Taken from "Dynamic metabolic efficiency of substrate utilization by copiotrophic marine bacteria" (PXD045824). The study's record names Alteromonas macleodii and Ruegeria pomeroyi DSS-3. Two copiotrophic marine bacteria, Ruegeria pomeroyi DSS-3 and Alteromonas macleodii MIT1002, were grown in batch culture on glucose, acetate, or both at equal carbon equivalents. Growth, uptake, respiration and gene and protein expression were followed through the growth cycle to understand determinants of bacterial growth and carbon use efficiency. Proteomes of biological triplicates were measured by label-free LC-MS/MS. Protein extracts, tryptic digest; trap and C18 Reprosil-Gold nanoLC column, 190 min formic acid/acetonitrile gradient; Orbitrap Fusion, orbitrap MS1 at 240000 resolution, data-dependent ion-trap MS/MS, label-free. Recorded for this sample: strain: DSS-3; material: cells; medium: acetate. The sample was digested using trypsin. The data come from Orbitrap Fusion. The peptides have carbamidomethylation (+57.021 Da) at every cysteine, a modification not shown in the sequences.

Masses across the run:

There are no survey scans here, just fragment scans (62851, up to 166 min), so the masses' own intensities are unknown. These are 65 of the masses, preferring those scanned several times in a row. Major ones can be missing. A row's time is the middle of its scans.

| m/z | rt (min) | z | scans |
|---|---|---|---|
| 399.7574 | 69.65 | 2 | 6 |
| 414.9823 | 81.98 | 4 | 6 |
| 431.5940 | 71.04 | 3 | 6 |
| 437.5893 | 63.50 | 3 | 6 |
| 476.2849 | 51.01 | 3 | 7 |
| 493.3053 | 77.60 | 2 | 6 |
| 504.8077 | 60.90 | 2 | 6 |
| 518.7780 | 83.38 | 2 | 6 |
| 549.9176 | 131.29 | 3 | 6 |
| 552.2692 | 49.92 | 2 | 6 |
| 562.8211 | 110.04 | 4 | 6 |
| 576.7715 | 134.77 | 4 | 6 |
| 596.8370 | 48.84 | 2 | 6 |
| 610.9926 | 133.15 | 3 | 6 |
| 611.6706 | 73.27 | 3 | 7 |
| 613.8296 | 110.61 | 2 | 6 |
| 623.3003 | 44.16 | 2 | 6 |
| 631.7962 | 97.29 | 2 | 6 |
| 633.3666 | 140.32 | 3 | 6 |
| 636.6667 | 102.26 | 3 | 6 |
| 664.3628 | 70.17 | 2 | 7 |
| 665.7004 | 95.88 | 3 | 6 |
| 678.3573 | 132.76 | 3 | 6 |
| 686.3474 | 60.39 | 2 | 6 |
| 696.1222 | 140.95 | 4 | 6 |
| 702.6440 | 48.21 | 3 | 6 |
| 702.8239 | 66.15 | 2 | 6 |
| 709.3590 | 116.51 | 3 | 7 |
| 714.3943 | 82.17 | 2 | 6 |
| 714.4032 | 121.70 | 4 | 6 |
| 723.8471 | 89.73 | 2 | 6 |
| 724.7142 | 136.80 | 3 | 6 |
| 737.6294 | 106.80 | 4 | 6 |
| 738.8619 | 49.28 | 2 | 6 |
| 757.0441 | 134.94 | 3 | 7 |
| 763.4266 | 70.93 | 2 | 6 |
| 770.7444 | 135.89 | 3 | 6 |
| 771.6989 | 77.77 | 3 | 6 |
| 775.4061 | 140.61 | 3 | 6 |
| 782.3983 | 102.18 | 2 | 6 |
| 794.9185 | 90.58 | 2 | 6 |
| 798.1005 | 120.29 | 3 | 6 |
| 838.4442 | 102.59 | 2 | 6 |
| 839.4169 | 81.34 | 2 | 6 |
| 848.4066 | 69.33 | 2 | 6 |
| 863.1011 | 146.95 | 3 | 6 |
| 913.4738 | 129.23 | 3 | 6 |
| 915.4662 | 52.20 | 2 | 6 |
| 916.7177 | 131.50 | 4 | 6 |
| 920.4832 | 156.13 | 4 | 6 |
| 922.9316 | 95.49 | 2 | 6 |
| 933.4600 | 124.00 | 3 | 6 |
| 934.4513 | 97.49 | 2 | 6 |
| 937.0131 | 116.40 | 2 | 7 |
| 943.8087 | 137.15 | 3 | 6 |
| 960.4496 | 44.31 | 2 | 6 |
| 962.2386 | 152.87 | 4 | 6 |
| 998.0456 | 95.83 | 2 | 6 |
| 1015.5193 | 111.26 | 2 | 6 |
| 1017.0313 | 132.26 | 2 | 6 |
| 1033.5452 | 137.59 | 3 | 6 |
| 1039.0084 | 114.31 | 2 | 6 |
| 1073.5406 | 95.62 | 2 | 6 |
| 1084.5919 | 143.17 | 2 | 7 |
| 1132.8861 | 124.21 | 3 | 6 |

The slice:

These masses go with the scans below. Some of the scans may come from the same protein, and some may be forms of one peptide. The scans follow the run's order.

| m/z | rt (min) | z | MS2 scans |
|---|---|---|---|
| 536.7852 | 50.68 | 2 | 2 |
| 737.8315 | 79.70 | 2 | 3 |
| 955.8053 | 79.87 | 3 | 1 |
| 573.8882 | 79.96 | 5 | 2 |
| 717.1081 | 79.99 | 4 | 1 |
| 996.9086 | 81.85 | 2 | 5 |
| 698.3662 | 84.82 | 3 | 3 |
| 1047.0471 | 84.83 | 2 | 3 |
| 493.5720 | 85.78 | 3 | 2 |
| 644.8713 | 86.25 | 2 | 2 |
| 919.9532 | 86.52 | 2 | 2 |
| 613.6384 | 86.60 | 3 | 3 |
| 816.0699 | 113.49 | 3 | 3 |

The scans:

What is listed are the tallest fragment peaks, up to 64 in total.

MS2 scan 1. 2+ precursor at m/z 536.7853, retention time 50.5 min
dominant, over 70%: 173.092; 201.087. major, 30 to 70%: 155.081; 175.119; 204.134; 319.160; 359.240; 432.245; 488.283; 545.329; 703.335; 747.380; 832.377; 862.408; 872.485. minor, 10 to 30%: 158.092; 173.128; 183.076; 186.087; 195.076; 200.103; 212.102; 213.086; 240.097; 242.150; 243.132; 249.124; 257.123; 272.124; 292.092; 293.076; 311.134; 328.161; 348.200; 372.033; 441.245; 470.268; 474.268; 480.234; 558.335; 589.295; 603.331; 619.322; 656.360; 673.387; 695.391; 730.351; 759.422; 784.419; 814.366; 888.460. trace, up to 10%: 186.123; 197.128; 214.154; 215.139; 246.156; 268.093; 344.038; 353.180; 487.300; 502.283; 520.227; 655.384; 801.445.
Peptide: AEAQQIIDGK - 0.99
Explained peaks: 204.13 [y2] | 319.16 [y3] | 432.25 [y4] | 545.33 [y5] | 673.39 [y6] | 801.45 [y7] | 872.49 [y8] | 201.09 [b2] | 272.12 [b3] | 186.12 [y2-H2O] | 656.36 [y6-NH3] | 784.42 [y7-NH3] | 183.08 [b2-H2O] | 173.09 [a2] | 328.16 [AQQ internal] | 441.25 [AQQI internal]
Likely co-fragmented peptide: AGLENDDIAR, charge 2, m/z 537.26; its peaks: 175.12 [y1] | 242.15 [b3] | 246.16 [y2] | 359.24 [y3] | 474.27 [y4] | 589.30 [y5] | 703.34 [y6] | 832.38 [y7]

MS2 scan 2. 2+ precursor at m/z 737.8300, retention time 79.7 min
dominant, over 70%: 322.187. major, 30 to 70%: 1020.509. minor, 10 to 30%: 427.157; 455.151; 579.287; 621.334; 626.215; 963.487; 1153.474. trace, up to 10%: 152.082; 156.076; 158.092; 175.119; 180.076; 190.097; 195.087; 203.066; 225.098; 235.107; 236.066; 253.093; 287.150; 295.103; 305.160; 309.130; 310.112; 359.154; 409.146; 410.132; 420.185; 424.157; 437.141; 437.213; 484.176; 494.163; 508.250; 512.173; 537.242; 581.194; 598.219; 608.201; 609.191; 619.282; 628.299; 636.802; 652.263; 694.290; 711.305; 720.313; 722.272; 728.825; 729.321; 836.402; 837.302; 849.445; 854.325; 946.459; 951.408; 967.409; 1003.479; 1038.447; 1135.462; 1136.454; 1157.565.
Peptide: SDDHGNIDLADFR - 0.99
Explained peaks: 175.12 [y1] | 322.19 [y2] | 437.21 [y3] | 508.25 [y4] | 621.33 [y5] | 849.45 [y7] | 963.49 [y8] | 1020.51 [y9] | 1157.57 [y10] | 579.29 [y10++] | 636.80 [y11++] | 203.07 [b2] | 455.15 [b4] | 512.17 [b5] | 626.22 [b6] | 854.33 [b8] | 967.41 [b9] | 1038.45 [b10] | 1153.47 [b11] | 158.09 [y1-NH3] | 305.16 [y2-NH3] | 420.19 [y3-NH3] | 946.46 [y8-NH3] | 1003.48 [y9-NH3] | 437.14 [b4-H2O] | 494.16 [b5-H2O] | 608.20 [b6-H2O] | 609.19 [b6-NH3] | 722.27 [b7-NH3] | 837.30 [b8-NH3] | 1135.46 [b11-H2O] | 1136.45 [b11-NH3] | 427.16 [a4] | 484.18 [a5] | 598.22 [a6] | 728.83 [prec-H2O++] | 729.32 [prec-NH3++] | 195.09 [HG internal] | 225.10 [DH-CO internal] | 253.09 [DH internal] | 309.13 [HGN internal] | 310.11 [DHG internal] | 424.16 [DHGN internal]

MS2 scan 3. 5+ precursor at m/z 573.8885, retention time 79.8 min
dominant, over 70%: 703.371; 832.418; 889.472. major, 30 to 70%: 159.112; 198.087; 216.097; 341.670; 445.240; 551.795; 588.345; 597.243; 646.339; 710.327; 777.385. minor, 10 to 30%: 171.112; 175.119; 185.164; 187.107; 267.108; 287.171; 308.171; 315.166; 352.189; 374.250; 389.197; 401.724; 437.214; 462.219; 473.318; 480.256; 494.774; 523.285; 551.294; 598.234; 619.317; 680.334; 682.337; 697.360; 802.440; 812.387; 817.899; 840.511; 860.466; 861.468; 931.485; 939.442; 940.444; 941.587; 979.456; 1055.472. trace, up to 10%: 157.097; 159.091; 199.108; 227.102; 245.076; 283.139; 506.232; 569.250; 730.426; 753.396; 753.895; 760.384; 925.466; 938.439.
Peptide: VAHECILDTRPLNDEGGVSVDDVAKR - 0.99
Explained peaks: 175.12 [y1] | 374.25 [y3] | 473.32 [y4] | 588.35 [y5] | 703.37 [y6] | 352.19 [y6++] | 802.44 [y7] | 401.72 [y7++] | 889.47 [y8] | 445.24 [y8++] | 494.77 [y9++] | 523.29 [y10++] | 551.80 [y11++] | 171.11 [b2] | 308.17 [b3] | 437.21 [b4] | 597.24 [b5] | 710.33 [b6] | 938.44 [b8] | 760.38 [b13++] | 817.90 [b14++] | 939.44 [b17++] | 569.25 [a5] | 682.34 [a6] | 157.10 [GV internal] | 159.11 [VS-CO internal] | 187.11 [VS internal] | 245.08 [DE internal] | 267.11 [HE internal]

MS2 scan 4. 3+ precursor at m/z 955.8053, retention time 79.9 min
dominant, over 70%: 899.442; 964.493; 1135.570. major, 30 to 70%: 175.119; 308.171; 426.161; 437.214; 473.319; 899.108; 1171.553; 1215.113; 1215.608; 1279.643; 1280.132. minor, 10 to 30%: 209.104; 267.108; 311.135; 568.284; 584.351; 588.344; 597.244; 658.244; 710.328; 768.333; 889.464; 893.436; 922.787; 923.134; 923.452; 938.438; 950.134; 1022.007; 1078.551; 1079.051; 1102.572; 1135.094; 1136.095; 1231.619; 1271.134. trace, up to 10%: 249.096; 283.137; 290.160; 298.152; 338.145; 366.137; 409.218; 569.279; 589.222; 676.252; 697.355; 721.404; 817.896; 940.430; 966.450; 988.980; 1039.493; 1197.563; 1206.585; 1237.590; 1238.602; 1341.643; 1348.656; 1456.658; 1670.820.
Same neutral mass as scan 3, at another charge and at about the same time. Recurring here: scan 3's b5, b6, b8, b14++, y1, y4, y5 and y8.
Peptide: VAHECILDTRPLNDEGGVSVDDVAKR - 0.99
Explained peaks: 175.12 [y1] | 473.32 [y4] | 588.34 [y5] | 889.46 [y8] | 1102.57 [y11] | 1231.62 [y12] | 1670.82 [y16] | 964.49 [y18++] | 1022.01 [y19++] | 1078.55 [y20++] | 1135.09 [y21++] | 1215.11 [y22++] | 1279.64 [y23++] | 899.11 [y24+++] | 922.79 [y25+++] | 308.17 [b3] | 437.21 [b4] | 597.24 [b5] | 710.33 [b6] | 938.44 [b8] | 1039.49 [b9] | 817.90 [b14++] | 988.98 [b18++] | 1206.59 [y22-NH3++] | 290.16 [b3-H2O] | 1237.59 [b23-H2O++] | 409.22 [a4] | 950.13 [prec-NH3+++] | 209.10 [AH internal] | 249.10 [HE-H2O internal] | 267.11 [HE internal] | 338.15 [AHE internal] | 899.44 [y24+++ M+1] | 1079.05 [y20++ M+1] | 1215.61 [y22++ M+1]

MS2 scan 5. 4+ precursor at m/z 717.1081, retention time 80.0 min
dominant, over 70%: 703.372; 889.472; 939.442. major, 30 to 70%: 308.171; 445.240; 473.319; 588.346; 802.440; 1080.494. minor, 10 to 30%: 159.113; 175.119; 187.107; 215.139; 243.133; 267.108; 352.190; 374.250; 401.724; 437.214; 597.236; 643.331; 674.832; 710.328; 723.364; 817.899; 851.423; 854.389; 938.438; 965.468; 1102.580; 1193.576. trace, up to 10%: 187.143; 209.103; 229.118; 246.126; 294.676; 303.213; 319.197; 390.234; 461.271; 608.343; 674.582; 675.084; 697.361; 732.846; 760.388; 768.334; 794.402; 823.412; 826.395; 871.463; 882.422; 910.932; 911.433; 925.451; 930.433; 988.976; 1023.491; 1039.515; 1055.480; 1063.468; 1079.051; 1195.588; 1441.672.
The same neutral mass as scan 3, in a different charge state and at about the same time. Recurring here: scan 3's y4, y5, y6, y6++, y7, y7++, y8 and y8++.
Peptide: VAHECILDTRPLNDEGGVSVDDVAKR - 0.99
Explained peaks: 175.12 [y1] | 303.21 [y2] | 374.25 [y3] | 473.32 [y4] | 588.35 [y5] | 294.68 [y5++] | 703.37 [y6] | 352.19 [y6++] | 802.44 [y7] | 401.72 [y7++] | 889.47 [y8] | 445.24 [y8++] | 1102.58 [y11] | 643.33 [y18+++] | 674.58 [y24++++] | 308.17 [b3] | 437.21 [b4] | 710.33 [b6] | 823.41 [b7] | 938.44 [b8] | 1195.59 [b10] | 760.39 [b13++] | 817.90 [b14++] | 882.42 [b15++] | 910.93 [b16++] | 939.44 [b17++] | 988.98 [b18++] | 871.46 [y8-H2O] | 930.43 [b17-H2O++] | 1023.49 [b19-H2O++] | 159.11 [VS-CO internal] | 187.11 [VS internal] | 209.10 [AH internal] | 229.12 [LD internal] | 267.11 [HE internal] | 674.83 [y24++++ M+1] | 675.08 [y24++++ M+2] | 911.43 [b16++ M+1]

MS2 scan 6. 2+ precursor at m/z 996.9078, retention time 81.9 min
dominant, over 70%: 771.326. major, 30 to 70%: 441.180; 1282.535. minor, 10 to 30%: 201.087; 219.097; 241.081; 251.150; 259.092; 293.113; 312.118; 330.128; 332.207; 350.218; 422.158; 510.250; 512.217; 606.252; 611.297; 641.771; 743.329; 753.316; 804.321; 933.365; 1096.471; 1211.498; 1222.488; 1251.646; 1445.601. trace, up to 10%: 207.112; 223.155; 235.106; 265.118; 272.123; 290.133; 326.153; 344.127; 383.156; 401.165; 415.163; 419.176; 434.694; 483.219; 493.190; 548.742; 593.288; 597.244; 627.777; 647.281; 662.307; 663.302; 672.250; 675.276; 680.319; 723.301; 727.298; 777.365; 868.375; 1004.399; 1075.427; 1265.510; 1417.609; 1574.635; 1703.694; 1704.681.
Peptide: HLVCTCPPMDAYEEAAE - 0.99
Explained peaks: 219.10 [y2] | 290.13 [y3] | 419.18 [y4] | 1222.49 [y11] | 251.15 [b2] | 350.22 [b3] | 510.25 [b4] | 611.30 [b5] | 771.33 [b6] | 868.38 [b7] | 483.22 [b8++] | 1096.47 [b9] | 548.74 [b9++] | 1211.50 [b10] | 606.25 [b10++] | 1282.54 [b11] | 641.77 [b11++] | 1445.60 [b12] | 723.30 [b12++] | 1574.64 [b13] | 1703.69 [b14] | 201.09 [y2-H2O] | 272.12 [y3-H2O] | 401.17 [y4-H2O] | 332.21 [b3-H2O] | 593.29 [b5-H2O] | 753.32 [b6-H2O] | 597.24 [b10-H2O++] | 223.16 [a2] | 743.33 [a6] | 1417.61 [a12] | 207.11 [AY-CO internal] | 235.11 [AY internal] | 241.08 [EE-H2O internal] | 259.09 [EE internal] | 265.12 [YE-CO internal] | 293.11 [YE internal] | 312.12 [EEA-H2O internal] | 326.15 [PPM internal] | 330.13 [EEA internal] | 344.13 [PMD internal] | 415.16 [PMDA internal] | 422.16 [YEE internal] | 441.18 [PPMD internal] | 493.19 [AYEE internal] | 512.22 [PPMDA internal] | 675.28 [PPMDAY internal]

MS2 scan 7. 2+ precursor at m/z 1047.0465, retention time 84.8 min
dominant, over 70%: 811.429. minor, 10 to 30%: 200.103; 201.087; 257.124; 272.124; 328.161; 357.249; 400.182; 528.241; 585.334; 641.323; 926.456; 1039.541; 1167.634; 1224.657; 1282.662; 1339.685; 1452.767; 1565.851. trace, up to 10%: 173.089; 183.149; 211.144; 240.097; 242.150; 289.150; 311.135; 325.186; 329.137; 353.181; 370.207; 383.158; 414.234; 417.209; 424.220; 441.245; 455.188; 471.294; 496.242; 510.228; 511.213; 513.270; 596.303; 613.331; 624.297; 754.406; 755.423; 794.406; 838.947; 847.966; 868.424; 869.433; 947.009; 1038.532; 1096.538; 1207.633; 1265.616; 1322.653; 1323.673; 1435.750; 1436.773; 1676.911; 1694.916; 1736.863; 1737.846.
Against scan 1, the neutral mass is about 1020.52 Da heavier. Shared peaks include scan 1's b2 and b3. Shifted by that mass: scan 1's y2 to 1224.66 (y11 here), y3 to 1339.69 (y12 here), y4 to 1452.77 (y13 here), y5 to 1565.85 (y14 here).
Peptide: AEAQQIIDGKIDPENNPLK - 0.99
Explained peaks: 357.25 [y3] | 471.29 [y4] | 585.33 [y5] | 811.43 [y7] | 1039.54 [y9] | 1224.66 [y11] | 1339.69 [y12] | 1452.77 [y13] | 1565.85 [y14] | 947.01 [y17++] | 201.09 [b2] | 272.12 [b3] | 400.18 [b4] | 528.24 [b5] | 641.32 [b6] | 754.41 [b7] | 869.43 [b8] | 926.46 [b9] | 1167.63 [b11] | 1282.66 [b12] | 794.41 [y7-NH3] | 1207.63 [y11-NH3] | 1322.65 [y12-NH3] | 1435.75 [y13-NH3] | 838.95 [y15-NH3++] | 383.16 [b4-NH3] | 510.23 [b5-H2O] | 511.21 [b5-NH3] | 624.30 [b6-NH3] | 173.09 [a2] | 613.33 [a6] | 1038.53 [prec-NH3++] | 183.15 [PL-CO internal] | 200.10 [AQ internal] | 211.14 [PL internal] | 242.15 [QI internal] | 257.12 [QQ internal] | 325.19 [NPL internal] | 328.16 [AQQ internal] | 370.21 [QQI internal] | 414.23 [IDGK internal] | 441.25 [AQQI internal] | 455.19 [PENN internal]

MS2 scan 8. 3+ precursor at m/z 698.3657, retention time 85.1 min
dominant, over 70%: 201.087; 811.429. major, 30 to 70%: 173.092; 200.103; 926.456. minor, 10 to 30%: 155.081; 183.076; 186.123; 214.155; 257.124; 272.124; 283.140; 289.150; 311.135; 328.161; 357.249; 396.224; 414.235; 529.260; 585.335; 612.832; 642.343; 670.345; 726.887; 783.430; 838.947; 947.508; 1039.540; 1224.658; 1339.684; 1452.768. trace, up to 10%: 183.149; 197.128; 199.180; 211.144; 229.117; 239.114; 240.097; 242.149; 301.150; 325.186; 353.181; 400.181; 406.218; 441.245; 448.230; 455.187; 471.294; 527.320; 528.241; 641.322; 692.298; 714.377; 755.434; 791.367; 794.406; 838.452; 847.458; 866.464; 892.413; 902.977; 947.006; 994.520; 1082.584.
The same neutral mass as scan 7, in a different charge state and at about the same time. Shared peaks include scan 7's y4, y5, y7, y9, y11, y12, y13 and y17++.
Peptide: AEAQQIIDGKIDPENNPLK - 0.99
Explained peaks: 357.25 [y3] | 471.29 [y4] | 585.34 [y5] | 714.38 [y6] | 811.43 [y7] | 406.22 [y7++] | 1039.54 [y9] | 1224.66 [y11] | 612.83 [y11++] | 1339.68 [y12] | 670.35 [y12++] | 1452.77 [y13] | 726.89 [y13++] | 783.43 [y14++] | 847.46 [y15++] | 947.01 [y17++] | 201.09 [b2] | 272.12 [b3] | 400.18 [b4] | 528.24 [b5] | 641.32 [b6] | 926.46 [b9] | 794.41 [y7-NH3] | 838.45 [y15-H2O++] | 838.95 [y15-NH3++] | 902.98 [y16-NH3++] | 183.08 [b2-H2O] | 173.09 [a2] | 183.15 [PL-CO internal] | 186.12 [GK internal] | 200.10 [AQ internal] | 211.14 [PL internal] | 214.16 [QI-CO internal] | 229.12 [ID internal] | 242.15 [QI internal] | 257.12 [QQ internal] | 301.15 [DGK internal] | 325.19 [NPL internal] | 328.16 [AQQ internal] | 414.24 [IDGK internal] | 441.25 [AQQI internal] | 455.19 [PENN internal] | 947.51 [y17++ M+1]

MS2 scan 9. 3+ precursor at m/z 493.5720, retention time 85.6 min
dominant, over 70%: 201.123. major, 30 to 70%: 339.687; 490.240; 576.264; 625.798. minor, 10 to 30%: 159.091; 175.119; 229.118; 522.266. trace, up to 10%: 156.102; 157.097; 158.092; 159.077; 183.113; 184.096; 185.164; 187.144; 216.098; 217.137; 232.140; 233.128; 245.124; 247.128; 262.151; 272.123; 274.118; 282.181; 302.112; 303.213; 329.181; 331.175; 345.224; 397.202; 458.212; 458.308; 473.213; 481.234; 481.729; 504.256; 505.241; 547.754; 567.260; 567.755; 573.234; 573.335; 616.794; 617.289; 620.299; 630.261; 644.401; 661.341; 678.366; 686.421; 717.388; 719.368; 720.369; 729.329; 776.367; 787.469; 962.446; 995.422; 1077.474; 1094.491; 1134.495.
Peptide: DLVGDWDRPYSR - 0.99
Explained peaks: 175.12 [y1] | 262.15 [y2] | 522.27 [y4] | 678.37 [y5] | 339.69 [y5++] | 397.20 [y6++] | 490.24 [y7++] | 1094.49 [y8] | 547.75 [y8++] | 576.26 [y9++] | 625.80 [y10++] | 229.12 [b2] | 158.09 [y1-NH3] | 245.12 [y2-NH3] | 504.26 [y4-H2O] | 505.24 [y4-NH3] | 661.34 [y5-NH3] | 331.18 [y5-NH3++] | 776.37 [y6-NH3] | 962.45 [y7-NH3] | 481.23 [y7-H2O++] | 481.73 [y7-NH3++] | 1077.47 [y8-NH3] | 1134.50 [y9-NH3] | 567.26 [y9-H2O++] | 567.76 [y9-NH3++] | 616.79 [y10-H2O++] | 617.29 [y10-NH3++] | 201.12 [a2] | 157.10 [VG internal] | 272.12 [VGD internal] | 274.12 [DW-CO internal] | 302.11 [DW internal] | 458.21 [WDR internal] | 159.09 [imm W]
Likely co-fragmented peptide: EATLDILGR, charge 2, m/z 494.28; its peaks: 232.14 [y2] | 345.22 [y3] | 458.31 [y4] | 573.34 [y5] | 686.42 [y6] | 787.47 [y7]

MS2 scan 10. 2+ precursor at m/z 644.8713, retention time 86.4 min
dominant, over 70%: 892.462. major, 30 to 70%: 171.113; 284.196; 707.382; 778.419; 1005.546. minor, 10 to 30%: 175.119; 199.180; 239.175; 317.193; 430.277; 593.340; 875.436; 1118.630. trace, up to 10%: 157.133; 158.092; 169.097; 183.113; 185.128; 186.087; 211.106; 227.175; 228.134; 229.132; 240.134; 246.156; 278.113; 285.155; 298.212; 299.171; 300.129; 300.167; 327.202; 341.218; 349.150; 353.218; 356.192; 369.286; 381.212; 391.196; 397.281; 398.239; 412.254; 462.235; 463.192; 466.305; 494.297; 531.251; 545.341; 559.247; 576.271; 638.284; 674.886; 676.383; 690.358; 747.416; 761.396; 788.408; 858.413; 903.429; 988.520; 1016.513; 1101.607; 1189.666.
Peptide: VAILNANYIAAR - 0.99
Explained peaks: 175.12 [y1] | 246.16 [y2] | 317.19 [y3] | 430.28 [y4] | 593.34 [y5] | 707.38 [y6] | 778.42 [y7] | 892.46 [y8] | 1005.55 [y9] | 1118.63 [y10] | 1189.67 [y11] | 171.11 [b2] | 284.20 [b3] | 397.28 [b4] | 158.09 [y1-NH3] | 229.13 [y2-NH3] | 300.17 [y3-NH3] | 690.36 [y6-NH3] | 761.40 [y7-NH3] | 875.44 [y8-NH3] | 988.52 [y9-NH3] | 1101.61 [y10-NH3] | 494.30 [b5-NH3] | 369.29 [a4] | 157.13 [AI-CO internal] | 185.13 [AI internal] | 186.09 [NA internal] | 199.18 [IL-CO internal] | 227.18 [IL internal] | 228.13 [LN internal] | 278.11 [NY internal] | 298.21 [AIL internal] | 299.17 [LNA internal] | 300.13 [NAN internal] | 341.22 [ILN internal] | 349.15 [ANY internal] | 391.20 [NYI internal] | 412.25 [AILN internal] | 462.24 [ANYI internal] | 463.19 [NANY internal]
Likely co-fragmented peptide: GHGLSDAPEGPYAMGTLVR, charge 3, m/z 643.32; its peaks: 545.34 [y5] | 638.28 [b7] | 676.38 [y6] | 747.42 [y7]

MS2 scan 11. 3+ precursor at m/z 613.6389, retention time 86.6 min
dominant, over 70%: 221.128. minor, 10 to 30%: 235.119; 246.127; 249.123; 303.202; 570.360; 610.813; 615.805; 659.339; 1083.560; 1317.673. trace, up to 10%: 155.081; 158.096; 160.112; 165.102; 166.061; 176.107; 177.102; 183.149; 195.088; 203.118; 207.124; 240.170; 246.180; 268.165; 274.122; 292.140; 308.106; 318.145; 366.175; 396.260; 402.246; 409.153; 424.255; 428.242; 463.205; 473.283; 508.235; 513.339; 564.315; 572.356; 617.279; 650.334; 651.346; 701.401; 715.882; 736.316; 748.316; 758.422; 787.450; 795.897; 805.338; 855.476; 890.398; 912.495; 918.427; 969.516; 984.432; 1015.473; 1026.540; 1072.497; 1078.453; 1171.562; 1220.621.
Peptide: TFCIPHGGGGPGMGPIGVK - 0.99
Explained peaks: 246.18 [y2] | 303.20 [y3] | 513.34 [y5] | 570.36 [y6] | 701.40 [y7] | 758.42 [y8] | 855.48 [y9] | 428.24 [y9++] | 912.50 [y10] | 969.52 [y11] | 1026.54 [y12] | 1083.56 [y13] | 1220.62 [y14] | 610.81 [y14++] | 1317.67 [y15] | 659.34 [y15++] | 715.88 [y16++] | 795.90 [y17++] | 249.12 [b2] | 409.15 [b3] | 984.43 [b10] | 221.13 [a2] | 155.08 [GP internal] | 195.09 [HG internal] | 207.12 [PH-CO internal] | 235.12 [PH internal] | 246.13 [CI-CO internal] | 268.17 [GPI internal] | 274.12 [CI internal] | 292.14 [PHG internal] | 308.11 [FC internal] | 463.21 [PHGGGG internal] | 508.24 [CIPH internal]

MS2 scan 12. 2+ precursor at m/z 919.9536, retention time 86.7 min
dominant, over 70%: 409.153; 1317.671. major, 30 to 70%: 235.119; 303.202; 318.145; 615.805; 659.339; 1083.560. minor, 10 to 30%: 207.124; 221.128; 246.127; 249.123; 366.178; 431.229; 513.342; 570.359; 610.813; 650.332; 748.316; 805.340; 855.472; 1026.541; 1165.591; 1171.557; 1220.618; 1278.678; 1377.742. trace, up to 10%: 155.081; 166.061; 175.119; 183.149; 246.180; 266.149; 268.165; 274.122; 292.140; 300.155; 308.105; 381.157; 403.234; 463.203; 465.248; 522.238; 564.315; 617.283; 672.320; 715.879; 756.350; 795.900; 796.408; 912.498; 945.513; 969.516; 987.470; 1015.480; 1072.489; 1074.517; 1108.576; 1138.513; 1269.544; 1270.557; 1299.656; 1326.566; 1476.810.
Same neutral mass as scan 11, at another charge and at about the same time. Recurring here: scan 11's y12, y13, y14, y14++, y15, y15++, y16++ and y17++.
Peptide: TFCIPHGGGGPGMGPIGVK - 0.99
Explained peaks: 246.18 [y2] | 303.20 [y3] | 513.34 [y5] | 570.36 [y6] | 855.47 [y9] | 912.50 [y10] | 969.52 [y11] | 1026.54 [y12] | 1083.56 [y13] | 1220.62 [y14] | 610.81 [y14++] | 1317.67 [y15] | 659.34 [y15++] | 715.88 [y16++] | 795.90 [y17++] | 249.12 [b2] | 409.15 [b3] | 522.24 [b4] | 756.35 [b6] | 1138.51 [b12] | 1269.54 [b13] | 1326.57 [b14] | 221.13 [a2] | 381.16 [a3] | 155.08 [GP internal] | 207.12 [PH-CO internal] | 235.12 [PH internal] | 246.13 [CI-CO internal] | 268.17 [GPI internal] | 274.12 [CI internal] | 292.14 [PHG internal] | 308.11 [FC internal] | 463.20 [PHGGGG internal] | 796.41 [y17++ M+1] | 1270.56 [b13 M+1]

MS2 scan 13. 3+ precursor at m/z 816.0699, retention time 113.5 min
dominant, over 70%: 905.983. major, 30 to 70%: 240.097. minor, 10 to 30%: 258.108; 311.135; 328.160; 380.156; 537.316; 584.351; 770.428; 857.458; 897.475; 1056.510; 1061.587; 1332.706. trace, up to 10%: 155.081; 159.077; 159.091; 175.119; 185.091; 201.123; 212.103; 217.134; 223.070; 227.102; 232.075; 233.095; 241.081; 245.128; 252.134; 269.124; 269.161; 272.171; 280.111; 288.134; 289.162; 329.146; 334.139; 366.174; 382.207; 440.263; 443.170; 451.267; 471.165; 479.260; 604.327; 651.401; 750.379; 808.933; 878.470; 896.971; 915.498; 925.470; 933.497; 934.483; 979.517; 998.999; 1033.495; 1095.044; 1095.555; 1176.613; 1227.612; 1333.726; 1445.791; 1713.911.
Peptide: EQACFPPGNLGVDKYWPVVNR - 0.99
Explained peaks: 175.12 [y1] | 289.16 [y2] | 584.35 [y5] | 770.43 [y6] | 933.50 [y7] | 1061.59 [y8] | 1176.61 [y9] | 1332.71 [y11] | 1445.79 [y12] | 808.93 [y14++] | 1713.91 [y15] | 857.46 [y15++] | 905.98 [y16++] | 979.52 [y17++] | 1095.04 [y19++] | 258.11 [b2] | 329.15 [b3] | 896.97 [y16-H2O++] | 897.48 [y16-NH3++] | 240.10 [b2-H2O] | 241.08 [b2-NH3] | 311.14 [b3-H2O] | 471.17 [b4-H2O] | 155.08 [PG internal] | 217.13 [FP-CO internal] | 232.08 [AC internal] | 245.13 [FP internal] | 252.13 [PPG internal] | 269.12 [PGN internal] | 366.17 [PPGN internal] | 382.21 [PGNL internal] | 479.26 [PPGNL internal] | 159.09 [imm W] | 1095.56 [y19++ M+1]

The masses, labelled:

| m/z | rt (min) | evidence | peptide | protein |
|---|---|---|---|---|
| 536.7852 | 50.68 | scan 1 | AEAQQIIDGK | gcvP |
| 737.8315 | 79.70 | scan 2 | SDDHGNIDLADFR | gcvP |
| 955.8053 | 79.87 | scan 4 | VAHECILDTRPLNDEGGVSVDDVAKR | gcvP |
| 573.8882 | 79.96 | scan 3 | VAHECILDTRPLNDEGGVSVDDVAKR | gcvP |
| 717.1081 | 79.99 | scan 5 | VAHECILDTRPLNDEGGVSVDDVAKR | gcvP |
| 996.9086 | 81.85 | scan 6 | HLVCTCPPMDAYEEAAE | gcvP |
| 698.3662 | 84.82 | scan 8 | AEAQQIIDGKIDPENNPLK | gcvP |
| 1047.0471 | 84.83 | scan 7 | AEAQQIIDGKIDPENNPLK | gcvP |
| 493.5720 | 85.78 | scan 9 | DLVGDWDRPYSR | gcvP |
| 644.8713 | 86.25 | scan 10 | VAILNANYIAAR | gcvP |
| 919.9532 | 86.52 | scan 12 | TFCIPHGGGGPGMGPIGVK | gcvP |
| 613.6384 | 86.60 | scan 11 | TFCIPHGGGGPGMGPIGVK | gcvP |
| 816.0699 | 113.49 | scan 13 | EQACFPPGNLGVDKYWPVVNR | gcvP |

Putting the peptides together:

- Scans 1, 2, 3, 4, 5, 6, 7, 8, 9, 10, 11, 12 and 13: 9 peptides of Glycine dehydrogenase (decarboxylating) (gcvP, Q5LLG8). These scans cover residues 618-630, 703-721, 773-784, 800-825, 869-887, 895-927 and 936-952 of its 952 residues.